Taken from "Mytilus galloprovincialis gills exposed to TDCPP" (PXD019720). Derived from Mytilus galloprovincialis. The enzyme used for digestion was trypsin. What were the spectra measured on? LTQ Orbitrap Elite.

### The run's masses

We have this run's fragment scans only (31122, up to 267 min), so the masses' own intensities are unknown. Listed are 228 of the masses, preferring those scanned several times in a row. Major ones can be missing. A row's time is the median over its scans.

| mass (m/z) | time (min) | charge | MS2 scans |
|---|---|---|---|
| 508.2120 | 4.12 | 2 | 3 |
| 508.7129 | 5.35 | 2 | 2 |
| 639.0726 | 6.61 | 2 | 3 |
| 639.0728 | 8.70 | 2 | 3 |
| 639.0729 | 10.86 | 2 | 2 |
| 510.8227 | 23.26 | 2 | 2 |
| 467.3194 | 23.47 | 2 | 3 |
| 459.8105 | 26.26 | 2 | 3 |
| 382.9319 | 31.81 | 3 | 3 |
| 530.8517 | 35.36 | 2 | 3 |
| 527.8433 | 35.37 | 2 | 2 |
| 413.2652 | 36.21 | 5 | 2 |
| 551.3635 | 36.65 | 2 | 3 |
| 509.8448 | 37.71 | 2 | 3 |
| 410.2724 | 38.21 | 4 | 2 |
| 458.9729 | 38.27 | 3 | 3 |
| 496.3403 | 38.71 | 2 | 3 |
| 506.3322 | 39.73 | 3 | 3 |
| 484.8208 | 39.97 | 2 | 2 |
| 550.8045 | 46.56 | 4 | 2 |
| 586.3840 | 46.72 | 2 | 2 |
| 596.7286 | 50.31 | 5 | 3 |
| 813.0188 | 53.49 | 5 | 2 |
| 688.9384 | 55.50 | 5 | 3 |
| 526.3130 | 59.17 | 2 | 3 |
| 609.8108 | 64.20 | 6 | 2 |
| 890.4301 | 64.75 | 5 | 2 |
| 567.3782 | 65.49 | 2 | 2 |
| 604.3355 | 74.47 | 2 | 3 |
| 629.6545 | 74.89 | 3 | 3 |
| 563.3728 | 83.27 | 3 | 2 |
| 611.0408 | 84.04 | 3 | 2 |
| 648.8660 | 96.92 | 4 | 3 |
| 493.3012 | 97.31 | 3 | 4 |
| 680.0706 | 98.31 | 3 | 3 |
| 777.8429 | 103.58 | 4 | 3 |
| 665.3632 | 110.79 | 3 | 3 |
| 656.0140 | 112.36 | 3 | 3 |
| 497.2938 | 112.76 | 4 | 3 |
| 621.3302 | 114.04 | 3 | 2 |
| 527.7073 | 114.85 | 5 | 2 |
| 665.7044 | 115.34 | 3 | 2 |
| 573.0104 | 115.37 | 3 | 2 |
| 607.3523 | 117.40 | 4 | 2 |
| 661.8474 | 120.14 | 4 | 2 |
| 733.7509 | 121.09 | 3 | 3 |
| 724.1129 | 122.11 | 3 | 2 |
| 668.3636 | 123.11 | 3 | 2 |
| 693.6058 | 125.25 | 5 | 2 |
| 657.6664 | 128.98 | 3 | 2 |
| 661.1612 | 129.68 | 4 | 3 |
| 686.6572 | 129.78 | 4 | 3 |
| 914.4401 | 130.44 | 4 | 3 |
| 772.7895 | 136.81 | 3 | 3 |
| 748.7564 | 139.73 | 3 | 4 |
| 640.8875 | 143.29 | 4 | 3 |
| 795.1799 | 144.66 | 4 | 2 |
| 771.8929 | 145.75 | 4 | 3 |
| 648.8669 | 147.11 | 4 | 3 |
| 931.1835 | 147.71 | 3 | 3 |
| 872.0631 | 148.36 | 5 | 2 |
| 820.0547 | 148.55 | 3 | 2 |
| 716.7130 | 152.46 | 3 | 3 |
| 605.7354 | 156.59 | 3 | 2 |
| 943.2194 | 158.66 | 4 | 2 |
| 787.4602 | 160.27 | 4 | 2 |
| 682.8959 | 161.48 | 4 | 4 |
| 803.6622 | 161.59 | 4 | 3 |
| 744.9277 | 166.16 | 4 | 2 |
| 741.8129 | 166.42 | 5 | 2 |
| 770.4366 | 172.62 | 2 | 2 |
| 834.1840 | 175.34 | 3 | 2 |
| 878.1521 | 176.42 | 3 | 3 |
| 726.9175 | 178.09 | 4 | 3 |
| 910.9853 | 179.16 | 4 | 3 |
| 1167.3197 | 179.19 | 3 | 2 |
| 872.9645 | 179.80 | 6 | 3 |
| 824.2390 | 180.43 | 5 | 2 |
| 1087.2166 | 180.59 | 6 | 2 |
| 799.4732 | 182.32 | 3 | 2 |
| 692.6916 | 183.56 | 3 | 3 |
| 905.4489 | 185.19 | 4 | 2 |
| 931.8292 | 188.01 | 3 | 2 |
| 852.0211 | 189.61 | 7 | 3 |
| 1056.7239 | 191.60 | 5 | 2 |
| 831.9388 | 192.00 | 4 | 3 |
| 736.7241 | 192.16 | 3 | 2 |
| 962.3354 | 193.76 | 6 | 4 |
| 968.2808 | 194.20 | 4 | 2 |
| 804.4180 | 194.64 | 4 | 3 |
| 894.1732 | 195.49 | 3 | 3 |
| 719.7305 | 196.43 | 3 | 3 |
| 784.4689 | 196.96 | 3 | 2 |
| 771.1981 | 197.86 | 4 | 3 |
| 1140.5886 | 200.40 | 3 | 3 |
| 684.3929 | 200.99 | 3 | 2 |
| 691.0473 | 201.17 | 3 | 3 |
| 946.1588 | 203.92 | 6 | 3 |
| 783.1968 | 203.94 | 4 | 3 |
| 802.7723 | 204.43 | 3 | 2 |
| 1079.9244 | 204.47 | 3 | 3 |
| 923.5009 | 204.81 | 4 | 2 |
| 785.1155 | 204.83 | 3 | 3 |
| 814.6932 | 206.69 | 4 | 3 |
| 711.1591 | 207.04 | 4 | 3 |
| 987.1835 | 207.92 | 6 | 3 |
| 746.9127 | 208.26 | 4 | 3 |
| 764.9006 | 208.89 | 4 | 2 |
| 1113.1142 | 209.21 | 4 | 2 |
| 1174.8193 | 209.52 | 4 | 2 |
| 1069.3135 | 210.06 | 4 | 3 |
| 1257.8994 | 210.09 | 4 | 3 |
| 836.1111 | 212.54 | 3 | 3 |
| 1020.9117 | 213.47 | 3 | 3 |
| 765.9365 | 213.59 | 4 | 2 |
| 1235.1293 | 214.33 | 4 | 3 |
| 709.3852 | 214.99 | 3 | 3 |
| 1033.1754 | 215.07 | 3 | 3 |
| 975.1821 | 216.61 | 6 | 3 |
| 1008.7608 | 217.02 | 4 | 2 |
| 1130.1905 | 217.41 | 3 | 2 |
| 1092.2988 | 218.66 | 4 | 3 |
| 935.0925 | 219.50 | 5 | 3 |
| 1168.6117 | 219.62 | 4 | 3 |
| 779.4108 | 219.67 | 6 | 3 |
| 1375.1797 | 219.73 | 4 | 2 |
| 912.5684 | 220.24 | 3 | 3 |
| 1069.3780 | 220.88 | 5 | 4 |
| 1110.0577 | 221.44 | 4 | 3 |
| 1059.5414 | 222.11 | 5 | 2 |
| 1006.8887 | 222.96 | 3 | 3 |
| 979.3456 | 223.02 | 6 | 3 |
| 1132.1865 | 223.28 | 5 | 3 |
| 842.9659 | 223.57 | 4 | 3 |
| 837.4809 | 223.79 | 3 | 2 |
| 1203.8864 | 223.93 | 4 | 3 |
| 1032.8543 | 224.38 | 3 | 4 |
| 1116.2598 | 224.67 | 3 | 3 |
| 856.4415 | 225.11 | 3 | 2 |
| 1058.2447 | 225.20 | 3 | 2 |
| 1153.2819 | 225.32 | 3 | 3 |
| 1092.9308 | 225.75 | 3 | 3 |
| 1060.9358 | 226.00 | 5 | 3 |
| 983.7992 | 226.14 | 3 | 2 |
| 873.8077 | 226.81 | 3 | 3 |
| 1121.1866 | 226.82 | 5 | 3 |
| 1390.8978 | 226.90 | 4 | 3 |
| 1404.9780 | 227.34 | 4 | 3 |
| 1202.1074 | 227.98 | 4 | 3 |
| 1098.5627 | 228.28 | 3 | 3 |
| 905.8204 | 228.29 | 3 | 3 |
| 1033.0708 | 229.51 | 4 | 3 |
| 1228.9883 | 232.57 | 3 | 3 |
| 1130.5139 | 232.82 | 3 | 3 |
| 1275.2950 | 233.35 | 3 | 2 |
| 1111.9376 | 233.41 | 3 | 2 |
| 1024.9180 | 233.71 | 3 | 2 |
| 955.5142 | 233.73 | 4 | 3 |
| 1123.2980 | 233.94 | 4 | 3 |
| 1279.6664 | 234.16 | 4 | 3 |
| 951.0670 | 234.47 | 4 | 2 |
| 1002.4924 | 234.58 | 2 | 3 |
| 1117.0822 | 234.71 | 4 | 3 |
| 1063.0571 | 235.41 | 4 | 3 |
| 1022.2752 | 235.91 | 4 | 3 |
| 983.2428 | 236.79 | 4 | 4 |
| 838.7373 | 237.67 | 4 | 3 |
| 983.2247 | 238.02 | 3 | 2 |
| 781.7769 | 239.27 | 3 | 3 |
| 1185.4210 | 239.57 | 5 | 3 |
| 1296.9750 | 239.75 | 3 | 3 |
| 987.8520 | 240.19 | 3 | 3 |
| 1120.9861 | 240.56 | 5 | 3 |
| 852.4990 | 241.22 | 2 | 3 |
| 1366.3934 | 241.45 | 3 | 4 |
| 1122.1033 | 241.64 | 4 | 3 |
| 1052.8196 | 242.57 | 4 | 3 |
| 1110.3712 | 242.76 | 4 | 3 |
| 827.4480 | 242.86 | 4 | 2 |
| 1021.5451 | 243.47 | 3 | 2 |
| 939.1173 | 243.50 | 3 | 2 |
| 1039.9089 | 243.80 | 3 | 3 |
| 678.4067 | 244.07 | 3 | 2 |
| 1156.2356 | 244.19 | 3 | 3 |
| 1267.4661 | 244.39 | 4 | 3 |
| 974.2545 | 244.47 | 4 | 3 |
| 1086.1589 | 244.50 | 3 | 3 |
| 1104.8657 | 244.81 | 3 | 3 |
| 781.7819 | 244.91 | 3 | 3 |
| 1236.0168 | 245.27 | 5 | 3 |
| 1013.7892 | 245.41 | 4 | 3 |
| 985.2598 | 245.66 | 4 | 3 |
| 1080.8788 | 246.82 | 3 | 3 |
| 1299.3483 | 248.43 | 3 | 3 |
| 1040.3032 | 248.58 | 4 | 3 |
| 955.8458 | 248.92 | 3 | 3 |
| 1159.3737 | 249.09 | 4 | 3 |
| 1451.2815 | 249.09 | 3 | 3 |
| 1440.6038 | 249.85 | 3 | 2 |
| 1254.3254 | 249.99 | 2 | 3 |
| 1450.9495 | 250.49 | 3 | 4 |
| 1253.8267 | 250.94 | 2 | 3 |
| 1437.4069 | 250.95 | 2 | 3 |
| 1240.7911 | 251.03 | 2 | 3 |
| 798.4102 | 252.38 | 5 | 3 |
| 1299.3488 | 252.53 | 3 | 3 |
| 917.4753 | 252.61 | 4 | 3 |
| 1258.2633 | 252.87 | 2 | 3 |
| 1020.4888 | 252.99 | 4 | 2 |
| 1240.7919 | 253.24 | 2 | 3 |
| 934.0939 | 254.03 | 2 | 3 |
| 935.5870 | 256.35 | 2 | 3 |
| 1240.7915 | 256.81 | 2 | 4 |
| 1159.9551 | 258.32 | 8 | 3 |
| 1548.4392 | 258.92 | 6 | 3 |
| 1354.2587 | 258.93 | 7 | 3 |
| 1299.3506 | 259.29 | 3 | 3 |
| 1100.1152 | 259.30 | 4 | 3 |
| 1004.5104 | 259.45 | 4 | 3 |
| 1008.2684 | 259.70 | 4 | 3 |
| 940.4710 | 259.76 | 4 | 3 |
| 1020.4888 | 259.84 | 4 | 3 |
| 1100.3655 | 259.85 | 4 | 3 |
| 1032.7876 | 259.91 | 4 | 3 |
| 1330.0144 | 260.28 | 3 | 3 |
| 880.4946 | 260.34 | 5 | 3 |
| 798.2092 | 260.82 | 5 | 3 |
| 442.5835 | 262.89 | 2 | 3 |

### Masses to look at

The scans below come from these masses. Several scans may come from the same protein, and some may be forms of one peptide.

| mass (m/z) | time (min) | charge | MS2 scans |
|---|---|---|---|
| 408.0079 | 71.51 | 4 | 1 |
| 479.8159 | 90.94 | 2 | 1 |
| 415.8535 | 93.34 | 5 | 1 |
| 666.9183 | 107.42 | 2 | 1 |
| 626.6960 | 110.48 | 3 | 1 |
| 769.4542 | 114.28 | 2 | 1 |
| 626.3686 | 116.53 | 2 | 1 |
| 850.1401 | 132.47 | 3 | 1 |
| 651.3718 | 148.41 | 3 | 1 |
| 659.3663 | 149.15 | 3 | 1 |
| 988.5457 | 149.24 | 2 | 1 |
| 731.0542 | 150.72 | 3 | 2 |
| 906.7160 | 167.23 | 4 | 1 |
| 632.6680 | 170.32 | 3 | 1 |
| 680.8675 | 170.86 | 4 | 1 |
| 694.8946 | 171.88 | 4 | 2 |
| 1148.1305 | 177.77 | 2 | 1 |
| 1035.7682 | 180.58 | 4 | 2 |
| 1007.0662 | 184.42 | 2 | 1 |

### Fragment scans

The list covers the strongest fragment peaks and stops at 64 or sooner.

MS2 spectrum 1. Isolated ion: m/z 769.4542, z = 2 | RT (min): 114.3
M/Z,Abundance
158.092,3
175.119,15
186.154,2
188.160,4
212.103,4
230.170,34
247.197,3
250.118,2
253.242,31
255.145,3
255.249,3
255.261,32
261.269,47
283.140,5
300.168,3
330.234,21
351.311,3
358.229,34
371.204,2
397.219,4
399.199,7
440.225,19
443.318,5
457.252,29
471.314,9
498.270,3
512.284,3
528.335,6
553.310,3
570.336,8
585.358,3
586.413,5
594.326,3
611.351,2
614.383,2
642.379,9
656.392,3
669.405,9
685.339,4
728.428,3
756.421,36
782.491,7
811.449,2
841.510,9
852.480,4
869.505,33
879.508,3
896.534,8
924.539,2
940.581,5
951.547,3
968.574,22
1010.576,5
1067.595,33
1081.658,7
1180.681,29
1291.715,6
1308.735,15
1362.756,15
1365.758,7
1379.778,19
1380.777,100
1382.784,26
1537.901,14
Candidate sequences:
#1 [TMT6plex]-QIGNNLVIPGGAR [99%]
Ions assigned: 175.119 is y1 | 457.252 is y5 | 570.336 is y6 | 669.405 is y7 | 782.491 is y8 | 896.534 is y9 | 1010.576 is y10 | 1067.595 is y11 | 1180.681 is y12 | 358.229 is b1 | 471.314 is b2 | 528.335 is b3 | 642.379 is b4 | 756.421 is b5 | 869.505 is b6 | 968.574 is b7 | 1081.658 is b8 | 158.092 is y1-NH3 | 440.225 is y5-NH3 | 553.310 is y6-NH3 | 879.508 is y9-NH3 | 852.480 is b6-NH3 | 951.547 is b7-NH3 | 330.234 is a1 | 443.318 is a2 | 614.383 is a4 | 728.428 is a5 | 841.510 is a6 | 940.581 is a7 | 1537.901 is prec | 212.103 is internal PGG | 283.140 is internal PGGA | 399.199 is internal IGNN | 230.170 is whole tag

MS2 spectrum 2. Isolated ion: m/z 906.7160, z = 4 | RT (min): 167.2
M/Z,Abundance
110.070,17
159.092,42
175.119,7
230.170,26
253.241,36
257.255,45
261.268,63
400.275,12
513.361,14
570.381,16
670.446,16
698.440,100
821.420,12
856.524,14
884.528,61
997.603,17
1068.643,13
Candidate sequences:
#1 [TMT6plex]-GILGQWIAPPDMEK[TMT6plex]EMNDRYPGC[Carbamidomethyl]MK[TMT6plex] [90%]
Ions assigned: 821.420 is y5 | 400.275 is b2 | 513.361 is b3 | 570.381 is b4 | 698.440 is b5 | 884.528 is b6 | 997.603 is b7 | 1068.643 is b8 | 670.446 is a5 | 856.524 is a6 | 159.092 is imm. W | 230.170 is whole tag

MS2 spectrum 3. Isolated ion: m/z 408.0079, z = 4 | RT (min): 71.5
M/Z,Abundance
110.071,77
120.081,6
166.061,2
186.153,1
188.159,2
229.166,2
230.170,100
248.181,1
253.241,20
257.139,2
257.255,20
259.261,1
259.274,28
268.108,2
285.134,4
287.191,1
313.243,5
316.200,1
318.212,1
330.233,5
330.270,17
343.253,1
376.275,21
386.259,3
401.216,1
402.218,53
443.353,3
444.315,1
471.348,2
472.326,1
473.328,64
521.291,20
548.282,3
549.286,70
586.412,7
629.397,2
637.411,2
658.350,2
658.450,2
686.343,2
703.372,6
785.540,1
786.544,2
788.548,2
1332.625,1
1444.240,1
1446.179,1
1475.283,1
Candidate sequences:
#1 [TMT6plex]-GDFHK[TMT6plex]LPK[TMT6plex] [99%]
Ions assigned: 376.275 is y1 | 473.328 is y2 | 586.412 is y3 | 287.191 is b1 | 402.218 is b2 | 549.286 is b3 | 686.343 is b4 | 521.291 is a3 | 658.350 is a4 | 257.139 is internal FH-CO | 285.134 is internal FH | 443.353 is internal K[TMT6plex]L-CO | 471.348 is internal K[TMT6plex]L | 110.071 is imm. H | 120.081 is imm. F | 230.170 is whole tag

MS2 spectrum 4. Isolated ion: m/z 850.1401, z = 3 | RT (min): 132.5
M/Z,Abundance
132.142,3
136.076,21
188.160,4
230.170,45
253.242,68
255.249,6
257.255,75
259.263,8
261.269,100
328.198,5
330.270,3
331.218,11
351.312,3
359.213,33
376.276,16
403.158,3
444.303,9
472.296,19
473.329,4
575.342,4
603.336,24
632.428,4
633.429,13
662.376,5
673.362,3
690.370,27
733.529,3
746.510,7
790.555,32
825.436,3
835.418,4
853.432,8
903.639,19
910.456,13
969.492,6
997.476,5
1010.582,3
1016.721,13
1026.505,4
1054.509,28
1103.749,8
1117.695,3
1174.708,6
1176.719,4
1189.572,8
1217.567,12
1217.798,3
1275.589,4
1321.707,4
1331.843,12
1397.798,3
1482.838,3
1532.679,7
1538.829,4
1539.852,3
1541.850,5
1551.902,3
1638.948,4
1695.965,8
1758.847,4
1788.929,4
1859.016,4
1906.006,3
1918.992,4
Candidate sequences:
#1 [TMT6plex]-EIMSYGSGYGGNSLLGK[TMT6plex]K[TMT6plex] [99%]
Ions assigned: 376.276 is y1 | 733.529 is y2 | 790.555 is y3 | 903.639 is y4 | 1016.721 is y5 | 1103.749 is y6 | 1217.798 is y7 | 1331.843 is y9 | 1551.902 is y11 | 1638.948 is y12 | 1695.965 is y13 | 1859.016 is y14 | 359.213 is b1 | 472.296 is b2 | 603.336 is b3 | 690.370 is b4 | 853.432 is b5 | 910.456 is b6 | 997.476 is b7 | 1054.509 is b8 | 1217.567 is b9 | 1532.679 is b13 | 1758.847 is b15 | 835.418 is b5-H2O | 331.218 is a1 | 444.303 is a2 | 575.342 is a3 | 662.376 is a4 | 825.436 is a5 | 969.492 is a7 | 1026.505 is a8 | 1189.572 is a9 | 136.076 is imm. Y | 230.170 is whole tag

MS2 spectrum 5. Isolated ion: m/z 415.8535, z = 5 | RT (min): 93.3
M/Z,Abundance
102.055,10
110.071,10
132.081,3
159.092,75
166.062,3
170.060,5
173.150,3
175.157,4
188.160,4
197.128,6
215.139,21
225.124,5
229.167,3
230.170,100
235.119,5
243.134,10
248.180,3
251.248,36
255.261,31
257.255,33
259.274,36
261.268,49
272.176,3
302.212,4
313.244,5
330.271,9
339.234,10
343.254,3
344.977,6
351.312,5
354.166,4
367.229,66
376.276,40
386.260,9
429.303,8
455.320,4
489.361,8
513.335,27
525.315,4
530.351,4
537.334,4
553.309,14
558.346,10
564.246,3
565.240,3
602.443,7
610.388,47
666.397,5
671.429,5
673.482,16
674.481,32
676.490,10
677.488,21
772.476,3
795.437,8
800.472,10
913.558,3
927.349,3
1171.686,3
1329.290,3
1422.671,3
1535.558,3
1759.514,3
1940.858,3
Candidate sequences:
#1 [TMT6plex]-HWLELEAK[TMT6plex]PHK[TMT6plex] [99%]
Ions assigned: 376.276 is y1 | 513.335 is y2 | 610.388 is y3 | 367.229 is b1 | 553.309 is b2 | 666.397 is b3 | 795.437 is b4 | 339.234 is a1 | 525.315 is a2 | 558.346 is internal EAK[TMT6plex] | 671.429 is internal LEAK[TMT6plex] | 102.055 is imm. E | 110.071 is imm. H | 159.092 is imm. W | 230.170 is whole tag

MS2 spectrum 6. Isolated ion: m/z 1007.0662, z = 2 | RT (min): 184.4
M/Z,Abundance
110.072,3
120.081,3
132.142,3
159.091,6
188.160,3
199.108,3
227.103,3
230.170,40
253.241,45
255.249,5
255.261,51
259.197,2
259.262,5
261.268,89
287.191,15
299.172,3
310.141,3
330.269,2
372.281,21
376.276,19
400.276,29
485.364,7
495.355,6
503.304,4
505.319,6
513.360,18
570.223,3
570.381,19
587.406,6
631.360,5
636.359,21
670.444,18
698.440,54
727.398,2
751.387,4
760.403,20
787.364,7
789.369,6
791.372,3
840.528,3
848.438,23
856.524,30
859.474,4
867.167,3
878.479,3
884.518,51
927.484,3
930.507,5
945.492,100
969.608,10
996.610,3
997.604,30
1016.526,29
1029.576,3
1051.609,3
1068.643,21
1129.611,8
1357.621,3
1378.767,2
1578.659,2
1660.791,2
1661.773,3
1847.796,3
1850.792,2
Relative to scan 2, this peptide measures about 1610.72 Da lighter. Shared peaks include that scan's b2, b3, b4, b5, b6, b7 and b8.
Candidate sequences:
#1 [TMT6plex]-GILGQWIAPPDMEK[TMT6plex] [99%]
Ions assigned: 376.276 is y1 | 505.319 is y2 | 636.359 is y3 | 751.387 is y4 | 848.438 is y5 | 945.492 is y6 | 1016.526 is y7 | 1129.611 is y8 | 287.191 is b1 | 400.276 is b2 | 513.360 is b3 | 570.381 is b4 | 698.440 is b5 | 884.518 is b6 | 997.604 is b7 | 1068.643 is b8 | 927.484 is y6-H2O | 495.355 is b3-H2O | 1051.609 is b8-NH3 | 259.197 is a1 | 372.281 is a2 | 485.364 is a3 | 670.444 is a5 | 856.524 is a6 | 969.608 is a7 | 299.172 is internal LGQ | 310.141 is internal PPD | 570.223 is internal PPDME | 159.091 is imm. W | 230.170 is whole tag

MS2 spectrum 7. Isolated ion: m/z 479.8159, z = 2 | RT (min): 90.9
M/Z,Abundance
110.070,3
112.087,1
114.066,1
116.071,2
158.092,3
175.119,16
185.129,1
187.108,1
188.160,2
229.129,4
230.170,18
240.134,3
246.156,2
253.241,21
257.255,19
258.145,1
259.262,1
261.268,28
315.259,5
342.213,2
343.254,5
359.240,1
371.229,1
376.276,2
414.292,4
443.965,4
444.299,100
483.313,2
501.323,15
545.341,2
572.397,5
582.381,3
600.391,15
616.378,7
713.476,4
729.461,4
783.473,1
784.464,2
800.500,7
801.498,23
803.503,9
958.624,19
Candidate sequences:
#1 [TMT6plex]-IASVIAR [99%]
Ions assigned: 175.119 is y1 | 246.156 is y2 | 359.240 is y3 | 545.341 is y5 | 616.378 is y6 | 343.254 is b1 | 414.292 is b2 | 501.323 is b3 | 600.391 is b4 | 713.476 is b5 | 158.092 is y1-NH3 | 229.129 is y2-NH3 | 342.213 is y3-NH3 | 483.313 is b3-H2O | 582.381 is b4-H2O | 315.259 is a1 | 572.397 is a4 | 958.624 is prec | 240.134 is internal ASV-H2O | 258.145 is internal ASV | 371.229 is internal ASVI | 112.087 is imm. R-NH3 | 230.170 is whole tag

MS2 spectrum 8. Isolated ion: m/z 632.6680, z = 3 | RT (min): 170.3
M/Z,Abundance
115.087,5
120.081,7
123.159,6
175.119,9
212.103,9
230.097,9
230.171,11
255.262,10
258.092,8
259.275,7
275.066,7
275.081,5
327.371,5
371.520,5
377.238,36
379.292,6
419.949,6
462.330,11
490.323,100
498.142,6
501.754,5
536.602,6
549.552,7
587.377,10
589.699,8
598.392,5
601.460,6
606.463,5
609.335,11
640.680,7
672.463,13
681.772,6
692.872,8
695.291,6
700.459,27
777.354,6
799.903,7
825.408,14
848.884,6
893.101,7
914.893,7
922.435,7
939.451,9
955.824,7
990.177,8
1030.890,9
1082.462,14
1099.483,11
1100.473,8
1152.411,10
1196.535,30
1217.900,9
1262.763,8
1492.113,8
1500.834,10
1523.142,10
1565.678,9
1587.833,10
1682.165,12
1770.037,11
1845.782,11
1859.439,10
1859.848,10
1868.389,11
Candidate sequences:
#1 [TMT6plex]-FIPLPC[Carbamidomethyl]NSETVFSR [99%]
Ions assigned: 175.119 is y1 | 609.335 is y5 | 825.408 is y7 | 939.451 is y8 | 1099.483 is y9 | 1196.535 is y10 | 377.238 is b1 | 490.323 is b2 | 587.377 is b3 | 700.459 is b4 | 1082.462 is y9-NH3 | 462.330 is a2 | 672.463 is a4 | 230.097 is internal PC[Carbamidomethyl]-CO | 258.092 is internal PC[Carbamidomethyl] | 275.081 is internal C[Carbamidomethyl]N | 120.081 is imm. F | 230.171 is whole tag

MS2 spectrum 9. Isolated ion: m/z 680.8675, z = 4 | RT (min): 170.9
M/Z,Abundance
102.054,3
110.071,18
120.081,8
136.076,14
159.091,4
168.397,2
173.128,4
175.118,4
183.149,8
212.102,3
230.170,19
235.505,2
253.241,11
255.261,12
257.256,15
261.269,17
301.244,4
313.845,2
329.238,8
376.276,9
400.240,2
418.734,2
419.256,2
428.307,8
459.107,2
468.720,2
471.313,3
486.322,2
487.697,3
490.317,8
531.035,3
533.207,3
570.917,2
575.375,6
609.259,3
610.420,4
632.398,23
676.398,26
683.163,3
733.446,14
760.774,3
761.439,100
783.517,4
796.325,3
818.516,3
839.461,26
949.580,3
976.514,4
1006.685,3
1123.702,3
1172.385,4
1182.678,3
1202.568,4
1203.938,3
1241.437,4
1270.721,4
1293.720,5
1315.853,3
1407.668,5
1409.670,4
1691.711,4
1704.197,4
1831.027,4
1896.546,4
Candidate sequences:
#1 [TMT6plex]-VVFGEPIAASLGTDGTHYWNK[TMT6plex] [99%]
Ions assigned: 376.276 is y1 | 490.317 is y2 | 676.398 is y3 | 839.461 is y4 | 976.514 is y5 | 329.238 is b1 | 428.307 is b2 | 575.375 is b3 | 632.398 is b4 | 761.439 is b5 | 1182.678 is b10-H2O | 301.244 is a1 | 733.446 is a5 | 102.054 is imm. E | 110.071 is imm. H | 120.081 is imm. F | 136.076 is imm. Y | 159.091 is imm. W | 230.170 is whole tag

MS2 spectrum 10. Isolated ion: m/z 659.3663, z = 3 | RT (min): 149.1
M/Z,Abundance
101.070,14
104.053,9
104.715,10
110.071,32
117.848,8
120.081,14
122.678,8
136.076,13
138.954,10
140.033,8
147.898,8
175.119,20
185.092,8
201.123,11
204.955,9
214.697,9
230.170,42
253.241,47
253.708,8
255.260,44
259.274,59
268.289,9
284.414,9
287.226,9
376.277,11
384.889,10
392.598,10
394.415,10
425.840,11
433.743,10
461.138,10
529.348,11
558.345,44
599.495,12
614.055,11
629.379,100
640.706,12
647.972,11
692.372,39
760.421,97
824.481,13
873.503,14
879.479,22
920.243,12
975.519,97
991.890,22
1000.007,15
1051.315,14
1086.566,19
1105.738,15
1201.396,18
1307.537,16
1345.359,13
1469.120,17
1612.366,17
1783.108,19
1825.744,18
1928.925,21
Candidate sequences:
#1 [TMT6plex]-TNLAMLQPSVPGYTVR [90%]
Ions assigned: 175.119 is y1 | 692.372 is y6 | 975.519 is y9 | 558.345 is b3 | 629.379 is b4 | 760.421 is b5 | 873.503 is b6 | 1086.566 is y10-NH3 | 101.070 is imm. Q | 104.053 is imm. M | 136.076 is imm. Y | 230.170 is whole tag

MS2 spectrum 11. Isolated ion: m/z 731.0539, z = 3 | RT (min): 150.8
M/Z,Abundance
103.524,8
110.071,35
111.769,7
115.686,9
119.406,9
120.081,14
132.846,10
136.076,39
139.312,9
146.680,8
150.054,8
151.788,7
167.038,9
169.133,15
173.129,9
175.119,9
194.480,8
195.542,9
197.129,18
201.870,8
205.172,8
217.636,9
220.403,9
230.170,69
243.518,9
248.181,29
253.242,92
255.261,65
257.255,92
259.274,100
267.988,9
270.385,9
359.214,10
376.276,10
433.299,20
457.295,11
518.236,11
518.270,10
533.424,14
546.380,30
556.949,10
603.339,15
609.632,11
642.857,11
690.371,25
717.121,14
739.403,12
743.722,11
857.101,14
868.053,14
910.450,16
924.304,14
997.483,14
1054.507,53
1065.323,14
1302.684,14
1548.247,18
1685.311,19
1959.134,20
Relative to scan 4, the neutral mass is about 357.26 Da lighter. The peaks in common include that scan's b1, b3, b4, b6, b7, b8 and y1. Shifted by that mass: that scan's y3 to 433.299 (y2 here), y4 to 546.380 (y3 here).
Candidate sequences:
#1 [TMT6plex]-EIMSYGSGYGGNSLLGK[TMT6plex] [99%]
Ions assigned: 376.276 is y1 | 433.299 is y2 | 546.380 is y3 | 359.214 is b1 | 603.339 is b3 | 690.371 is b4 | 910.450 is b6 | 997.483 is b7 | 1054.507 is b8 | 136.076 is imm. Y | 230.170 is whole tag

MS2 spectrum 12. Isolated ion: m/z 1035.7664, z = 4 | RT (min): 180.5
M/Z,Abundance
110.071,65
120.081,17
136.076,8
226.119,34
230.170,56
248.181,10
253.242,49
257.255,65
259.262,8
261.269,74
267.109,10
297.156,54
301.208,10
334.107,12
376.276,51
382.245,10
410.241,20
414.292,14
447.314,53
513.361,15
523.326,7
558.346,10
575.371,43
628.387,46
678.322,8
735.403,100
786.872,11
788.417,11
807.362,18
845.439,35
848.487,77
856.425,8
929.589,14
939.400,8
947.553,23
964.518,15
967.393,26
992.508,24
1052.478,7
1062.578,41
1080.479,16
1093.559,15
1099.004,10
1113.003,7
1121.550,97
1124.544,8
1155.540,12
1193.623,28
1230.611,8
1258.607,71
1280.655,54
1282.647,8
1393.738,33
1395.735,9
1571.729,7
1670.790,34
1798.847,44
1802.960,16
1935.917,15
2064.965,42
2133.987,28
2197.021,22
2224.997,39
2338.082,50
Candidate sequences:
#1 [TMT6plex]-AIVDC[Carbamidomethyl]GFEHPSEVQHEC[Carbamidomethyl]IPQAILSMDVLC[Carbamidomethyl]QAK[TMT6plex] [99%]
Ions assigned: 376.276 is y1 | 447.314 is y2 | 575.371 is y3 | 735.403 is y4 | 848.487 is y5 | 947.553 is y6 | 1062.578 is y7 | 1193.623 is y8 | 1280.655 is y9 | 1393.738 is y10 | 1802.960 is y14 | 301.208 is b1 | 414.292 is b2 | 513.361 is b3 | 628.387 is b4 | 788.417 is b5 | 845.439 is b6 | 992.508 is b7 | 1121.550 is b8 | 1258.607 is b9 | 1571.729 is b12 | 1670.790 is b13 | 1935.917 is b15 | 2064.965 is b16 | 2224.997 is b17 | 1113.003 is b17 2+ | 2338.082 is b18 | 558.346 is y3-NH3 | 964.518 is a7 | 1093.559 is a8 | 1230.611 is a9 | 226.119 is internal PQ | 267.109 is internal EH | 297.156 is internal PQA | 334.107 is internal SMD | 410.241 is internal IPQA | 523.326 is internal PQAIL | 678.322 is internal PSEVQH | 110.071 is imm. H | 120.081 is imm. F | 230.170 is whole tag

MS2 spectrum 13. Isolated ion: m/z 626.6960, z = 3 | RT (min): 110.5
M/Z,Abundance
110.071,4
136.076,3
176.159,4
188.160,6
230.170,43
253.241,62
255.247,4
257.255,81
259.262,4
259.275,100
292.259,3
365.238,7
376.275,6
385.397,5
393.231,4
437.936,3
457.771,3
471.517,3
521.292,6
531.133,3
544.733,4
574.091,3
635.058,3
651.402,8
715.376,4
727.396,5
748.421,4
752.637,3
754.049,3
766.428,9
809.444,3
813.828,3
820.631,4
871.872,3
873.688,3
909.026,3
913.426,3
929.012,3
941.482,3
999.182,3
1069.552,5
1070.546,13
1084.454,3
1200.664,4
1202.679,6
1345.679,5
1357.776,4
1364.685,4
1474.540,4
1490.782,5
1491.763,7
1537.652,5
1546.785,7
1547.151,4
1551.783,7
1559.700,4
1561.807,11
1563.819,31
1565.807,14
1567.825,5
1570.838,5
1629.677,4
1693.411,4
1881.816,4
Candidate sequences:
#1 [TMT6plex]-YQSFK[TMT6plex]DFQK[TMT6plex] [90%]
Ions assigned: 376.275 is y1 | 651.402 is y3 | 766.428 is y4 | 1357.776 is y7 | 393.231 is b1 | 521.292 is b2 | 748.421 is y4-H2O | 365.238 is a1 | 136.076 is imm. Y | 230.170 is whole tag

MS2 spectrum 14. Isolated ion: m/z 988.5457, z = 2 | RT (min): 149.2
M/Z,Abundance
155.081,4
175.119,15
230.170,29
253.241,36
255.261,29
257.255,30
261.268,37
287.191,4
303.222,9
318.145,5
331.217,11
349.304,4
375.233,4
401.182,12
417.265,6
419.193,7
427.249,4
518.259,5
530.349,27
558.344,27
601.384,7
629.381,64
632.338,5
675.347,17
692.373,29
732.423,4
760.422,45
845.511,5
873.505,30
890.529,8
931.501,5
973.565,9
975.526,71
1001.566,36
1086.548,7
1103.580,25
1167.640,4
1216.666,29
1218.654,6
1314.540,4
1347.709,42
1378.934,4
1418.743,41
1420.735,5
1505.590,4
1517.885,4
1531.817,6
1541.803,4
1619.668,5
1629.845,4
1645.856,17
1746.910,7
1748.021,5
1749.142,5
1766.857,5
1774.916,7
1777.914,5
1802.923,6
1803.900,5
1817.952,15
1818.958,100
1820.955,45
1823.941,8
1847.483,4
The same neutral mass as scan 10, at another charge and at about the same time. Recurring here: scan 10's b3, b4, b5, b6, y1, y6 and y9.
Candidate sequences:
#1 [TMT6plex]-TNLAMLQPSVPGYTVR [99%]
Ions assigned: 175.119 is y1 | 375.233 is y3 | 692.373 is y6 | 975.526 is y9 | 1103.580 is y10 | 1216.666 is y11 | 1347.709 is y12 | 1418.743 is y13 | 1531.817 is y14 | 1645.856 is y15 | 331.217 is b1 | 558.344 is b3 | 629.381 is b4 | 760.422 is b5 | 873.505 is b6 | 1001.566 is b7 | 675.347 is y6-NH3 | 1086.548 is y10-NH3 | 427.249 is b2-H2O | 1167.640 is b9-H2O | 303.222 is a1 | 417.265 is a2 | 530.349 is a3 | 601.384 is a4 | 732.423 is a5 | 845.511 is a6 | 973.565 is a7 | 155.081 is internal PG | 318.145 is internal PGY | 419.193 is internal PGYT | 518.259 is internal PGYTV | 230.170 is whole tag

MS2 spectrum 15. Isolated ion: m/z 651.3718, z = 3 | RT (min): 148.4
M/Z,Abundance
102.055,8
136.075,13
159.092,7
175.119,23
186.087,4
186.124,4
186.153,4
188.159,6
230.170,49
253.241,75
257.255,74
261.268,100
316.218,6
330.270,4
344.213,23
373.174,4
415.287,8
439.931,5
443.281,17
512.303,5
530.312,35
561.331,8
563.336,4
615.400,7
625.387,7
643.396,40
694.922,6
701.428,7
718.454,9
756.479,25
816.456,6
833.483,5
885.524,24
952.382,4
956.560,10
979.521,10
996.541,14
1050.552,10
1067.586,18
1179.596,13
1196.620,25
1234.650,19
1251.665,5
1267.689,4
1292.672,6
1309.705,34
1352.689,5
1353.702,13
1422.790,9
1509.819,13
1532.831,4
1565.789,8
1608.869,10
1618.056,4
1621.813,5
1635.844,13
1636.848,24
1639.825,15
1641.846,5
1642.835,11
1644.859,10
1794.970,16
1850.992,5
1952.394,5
Candidate sequences:
#1 [TMT6plex]-NVSLLEAYDK[TMT6plex]WR [99%]
Ions assigned: 175.119 is y1 | 718.454 is y3 | 833.483 is y4 | 996.541 is y5 | 1067.586 is y6 | 1196.620 is y7 | 1309.705 is y8 | 1422.790 is y9 | 1509.819 is y10 | 344.213 is b1 | 443.281 is b2 | 530.312 is b3 | 643.396 is b4 | 756.479 is b5 | 885.524 is b6 | 956.560 is b7 | 1234.650 is b9 | 701.428 is y3-NH3 | 816.456 is y4-NH3 | 979.521 is y5-NH3 | 1050.552 is y6-NH3 | 1179.596 is y7-NH3 | 1292.672 is y8-NH3 | 512.303 is b3-H2O | 625.387 is b4-H2O | 316.218 is a1 | 415.287 is a2 | 615.400 is a4 | 102.055 is imm. E | 136.075 is imm. Y | 159.092 is imm. W | 230.170 is whole tag

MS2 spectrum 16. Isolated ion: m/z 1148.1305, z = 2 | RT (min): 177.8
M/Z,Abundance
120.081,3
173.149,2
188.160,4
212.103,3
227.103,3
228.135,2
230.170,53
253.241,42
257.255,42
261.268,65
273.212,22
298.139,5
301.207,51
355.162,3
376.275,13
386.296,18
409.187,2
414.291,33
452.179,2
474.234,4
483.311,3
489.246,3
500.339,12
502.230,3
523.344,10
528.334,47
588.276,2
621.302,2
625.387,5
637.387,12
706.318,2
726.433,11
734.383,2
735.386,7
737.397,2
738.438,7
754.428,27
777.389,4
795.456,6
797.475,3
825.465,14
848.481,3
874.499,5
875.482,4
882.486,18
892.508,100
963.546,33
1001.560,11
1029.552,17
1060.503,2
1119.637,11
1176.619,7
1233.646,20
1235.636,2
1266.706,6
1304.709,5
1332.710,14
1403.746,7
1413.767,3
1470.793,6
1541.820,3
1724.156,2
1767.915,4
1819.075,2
Candidate sequences:
#1 [TMT6plex]-AINPEAGFFGVAPGTNFK[TMT6plex] [99%]
Ions assigned: 376.275 is y1 | 523.344 is y2 | 637.387 is y3 | 738.438 is y4 | 795.456 is y5 | 892.508 is y6 | 963.546 is y7 | 1119.637 is y9 | 1266.706 is y10 | 1413.767 is y11 | 1470.793 is y12 | 1541.820 is y13 | 1767.915 is y15 | 301.207 is b1 | 414.291 is b2 | 528.334 is b3 | 625.387 is b4 | 754.428 is b5 | 825.465 is b6 | 882.486 is b7 | 1029.552 is b8 | 1176.619 is b9 | 1233.646 is b10 | 1332.710 is b11 | 1403.746 is b12 | 874.499 is y6-H2O | 875.482 is y6-NH3 | 737.397 is b5-NH3 | 273.212 is a1 | 386.296 is a2 | 500.339 is a3 | 726.433 is a5 | 797.475 is a6 | 1001.560 is a8 | 212.103 is internal NP | 227.103 is internal PE | 228.135 is internal IN | 298.139 is internal PEA | 355.162 is internal PEAG | 409.187 is internal GFFG | 502.230 is internal PEAGF | 120.081 is imm. F | 230.170 is whole tag

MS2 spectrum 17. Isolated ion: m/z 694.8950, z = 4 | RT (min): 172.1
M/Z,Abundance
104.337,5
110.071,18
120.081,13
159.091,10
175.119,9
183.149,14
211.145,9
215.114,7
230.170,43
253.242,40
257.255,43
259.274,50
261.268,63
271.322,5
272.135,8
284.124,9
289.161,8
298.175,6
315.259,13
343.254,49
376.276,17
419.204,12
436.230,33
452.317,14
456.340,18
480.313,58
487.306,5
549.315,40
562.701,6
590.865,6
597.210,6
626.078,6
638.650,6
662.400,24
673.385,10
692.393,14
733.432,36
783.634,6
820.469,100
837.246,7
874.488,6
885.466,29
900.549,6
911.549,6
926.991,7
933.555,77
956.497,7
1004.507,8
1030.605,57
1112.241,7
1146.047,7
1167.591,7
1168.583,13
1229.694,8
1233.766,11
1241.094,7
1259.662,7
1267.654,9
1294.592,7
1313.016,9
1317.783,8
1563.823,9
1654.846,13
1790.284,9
Candidate sequences:
#1 [TMT6plex]-IHPDWEK[TMT6plex]PEGVPISAIIFGGR [99%]
Ions assigned: 175.119 is y1 | 289.161 is y3 | 436.230 is y4 | 549.315 is y5 | 662.400 is y6 | 733.432 is y7 | 820.469 is y8 | 933.555 is y9 | 1030.605 is y10 | 343.254 is b1 | 480.313 is b2 | 692.393 is b4 | 215.114 is y2-NH3 | 272.135 is y3-NH3 | 419.204 is y4-NH3 | 315.259 is a1 | 452.317 is a2 | 183.149 is internal PI-CO | 211.145 is internal PI | 284.124 is internal PEG | 298.175 is internal PIS | 487.306 is internal EK[TMT6plex] | 673.385 is internal WEK[TMT6plex] | 885.466 is internal PDWEK[TMT6plex] | 110.071 is imm. H | 120.081 is imm. F | 159.091 is imm. W | 230.170 is whole tag

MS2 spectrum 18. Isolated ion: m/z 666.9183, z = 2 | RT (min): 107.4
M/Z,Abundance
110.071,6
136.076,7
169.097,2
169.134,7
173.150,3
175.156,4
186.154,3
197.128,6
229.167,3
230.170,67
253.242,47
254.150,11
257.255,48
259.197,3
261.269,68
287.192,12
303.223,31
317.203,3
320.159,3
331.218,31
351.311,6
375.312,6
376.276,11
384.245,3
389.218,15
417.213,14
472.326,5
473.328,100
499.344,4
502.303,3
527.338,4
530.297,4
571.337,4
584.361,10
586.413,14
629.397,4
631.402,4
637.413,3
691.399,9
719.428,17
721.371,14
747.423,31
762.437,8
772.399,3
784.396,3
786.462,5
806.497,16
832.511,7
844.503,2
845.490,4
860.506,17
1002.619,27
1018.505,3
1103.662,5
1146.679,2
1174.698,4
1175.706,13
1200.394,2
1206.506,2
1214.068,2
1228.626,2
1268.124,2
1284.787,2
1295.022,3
Candidate sequences:
#1 [TMT6plex]-TPVGYIPK[TMT6plex] [99%]
Ions assigned: 376.276 is y1 | 473.328 is y2 | 586.413 is y3 | 806.497 is y5 | 1002.619 is y7 | 331.218 is b1 | 527.338 is b3 | 584.361 is b4 | 747.423 is b5 | 860.506 is b6 | 303.223 is a1 | 499.344 is a3 | 719.428 is a5 | 832.511 is a6 | 254.150 is internal PVG | 320.159 is internal VGY | 417.213 is internal PVGY | 530.297 is internal PVGYI | 136.076 is imm. Y | 230.170 is whole tag

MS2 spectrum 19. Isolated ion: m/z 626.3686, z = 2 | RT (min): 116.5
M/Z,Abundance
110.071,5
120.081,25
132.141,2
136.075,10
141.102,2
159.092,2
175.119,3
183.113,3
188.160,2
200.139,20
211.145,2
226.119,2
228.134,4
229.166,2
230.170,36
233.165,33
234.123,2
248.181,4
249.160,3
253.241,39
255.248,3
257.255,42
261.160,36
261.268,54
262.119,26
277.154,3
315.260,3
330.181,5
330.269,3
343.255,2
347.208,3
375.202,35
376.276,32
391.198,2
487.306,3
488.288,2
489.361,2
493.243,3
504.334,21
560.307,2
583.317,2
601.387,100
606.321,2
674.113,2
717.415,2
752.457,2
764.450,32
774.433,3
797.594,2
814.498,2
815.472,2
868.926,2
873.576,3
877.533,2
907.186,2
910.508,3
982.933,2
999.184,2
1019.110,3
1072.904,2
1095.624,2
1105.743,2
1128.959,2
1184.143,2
Candidate sequences:
#1 IFNIYPQK[TMT6plex] [99%]
Ions assigned: 376.276 is y1 | 504.334 is y2 | 601.387 is y3 | 764.450 is y4 | 877.533 is y5 | 261.160 is b2 | 375.202 is b3 | 488.288 is b4 | 487.306 is y2-NH3 | 233.165 is a2 | 347.208 is a3 | 200.139 is internal NI-CO | 226.119 is internal PQ | 228.134 is internal NI | 234.123 is internal FN-CO | 249.160 is internal IY-CO | 262.119 is internal FN | 277.154 is internal IY | 391.198 is internal NIY | 120.081 is imm. F | 136.075 is imm. Y | 230.170 is whole tag

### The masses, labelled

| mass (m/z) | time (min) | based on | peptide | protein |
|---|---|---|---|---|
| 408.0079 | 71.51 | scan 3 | [TMT6plex]-GDFHK[TMT6plex]LPK[TMT6plex] | phosphoenolpyruvate carboxykinase (GTP) (A0A8B6CG53) |
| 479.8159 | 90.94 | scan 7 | [TMT6plex]-IASVIAR | phosphoenolpyruvate carboxykinase (GTP) (A0A8B6CG53) |
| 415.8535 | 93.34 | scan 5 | [TMT6plex]-HWLELEAK[TMT6plex]PHK[TMT6plex] | phosphoenolpyruvate carboxykinase (GTP) (A0A8B6CG53) |
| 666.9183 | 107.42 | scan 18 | [TMT6plex]-TPVGYIPK[TMT6plex] | phosphoenolpyruvate carboxykinase (GTP) (A0A8B6CG53) |
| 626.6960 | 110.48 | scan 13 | [TMT6plex]-YQSFK[TMT6plex]DFQK[TMT6plex] | RNA helicase (A0A8B6HFM6) |
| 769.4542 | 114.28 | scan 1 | [TMT6plex]-QIGNNLVIPGGAR | dihydropyrimidinase (A0A8B6H9E3) |
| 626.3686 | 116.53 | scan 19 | IFNIYPQK[TMT6plex] | dihydropyrimidinase (A0A8B6H9E3) |
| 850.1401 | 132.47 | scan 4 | [TMT6plex]-EIMSYGSGYGGNSLLGK[TMT6plex]K[TMT6plex] | phosphoenolpyruvate carboxykinase (GTP) (A0A8B6CG53) |
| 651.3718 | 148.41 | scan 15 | [TMT6plex]-NVSLLEAYDK[TMT6plex]WR | dihydropyrimidinase (A0A8B6H9E3) |
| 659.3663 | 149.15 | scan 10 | [TMT6plex]-TNLAMLQPSVPGYTVR | phosphoenolpyruvate carboxykinase (GTP) (A0A8B6CG53) |
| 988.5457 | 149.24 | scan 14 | [TMT6plex]-TNLAMLQPSVPGYTVR | phosphoenolpyruvate carboxykinase (GTP) (A0A8B6CG53) |
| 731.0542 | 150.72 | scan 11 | [TMT6plex]-EIMSYGSGYGGNSLLGK[TMT6plex] | phosphoenolpyruvate carboxykinase (GTP) (A0A8B6CG53) |
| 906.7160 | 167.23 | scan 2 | [TMT6plex]-GILGQWIAPPDMEK[TMT6plex]EMNDRYPGC[Carbamidomethyl]MK[TMT6plex] | phosphoenolpyruvate carboxykinase (GTP) (A0A8B6CG53) |
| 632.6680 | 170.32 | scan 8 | [TMT6plex]-FIPLPC[Carbamidomethyl]NSETVFSR | dihydropyrimidinase (A0A8B6H9E3) |
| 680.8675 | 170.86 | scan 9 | [TMT6plex]-VVFGEPIAASLGTDGTHYWNK[TMT6plex] | dihydropyrimidinase (A0A8B6H9E3) |
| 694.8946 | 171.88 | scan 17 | [TMT6plex]-IHPDWEK[TMT6plex]PEGVPISAIIFGGR | phosphoenolpyruvate carboxykinase (GTP) (A0A8B6CG53) |
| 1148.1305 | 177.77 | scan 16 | [TMT6plex]-AINPEAGFFGVAPGTNFK[TMT6plex] | phosphoenolpyruvate carboxykinase (GTP) (A0A8B6CG53) |
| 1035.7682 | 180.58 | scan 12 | [TMT6plex]-AIVDC[Carbamidomethyl]GFEHPSEVQHEC[Carbamidomethyl]IPQAILSMDVLC[Carbamidomethyl]QAK[TMT6plex] | RNA helicase (A0A8B6HFM6) |
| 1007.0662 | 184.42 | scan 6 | [TMT6plex]-GILGQWIAPPDMEK[TMT6plex] | phosphoenolpyruvate carboxykinase (GTP) (A0A8B6CG53) |

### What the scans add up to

- Scans 1, 8, 9, 15 and 19: 5 peptides of dihydropyrimidinase (MGAL_10B083983, A0A8B6H9E3). These scans cover residues 88-100, 157-168, 317-337, 435-442 and 512-525 of its 622 residues.
- Scans 2, 3, 4, 5, 6, 7, 10, 11, 14, 16, 17 and 18: 11 peptides of phosphoenolpyruvate carboxykinase (GTP) (MGAL_10B018446, A0A8B6CG53). These scans cover residues 39-46, 133-157, 249-266, 272-278, 314-329, 348-365, 439-459, 519-529 and 576-583 of its 646 residues.
- Scans 12 and 13: 2 peptides of RNA helicase (MGAL_10B028600, A0A8B6HFM6). These scans cover residues 87-118 and 358-366 of its 455 residues.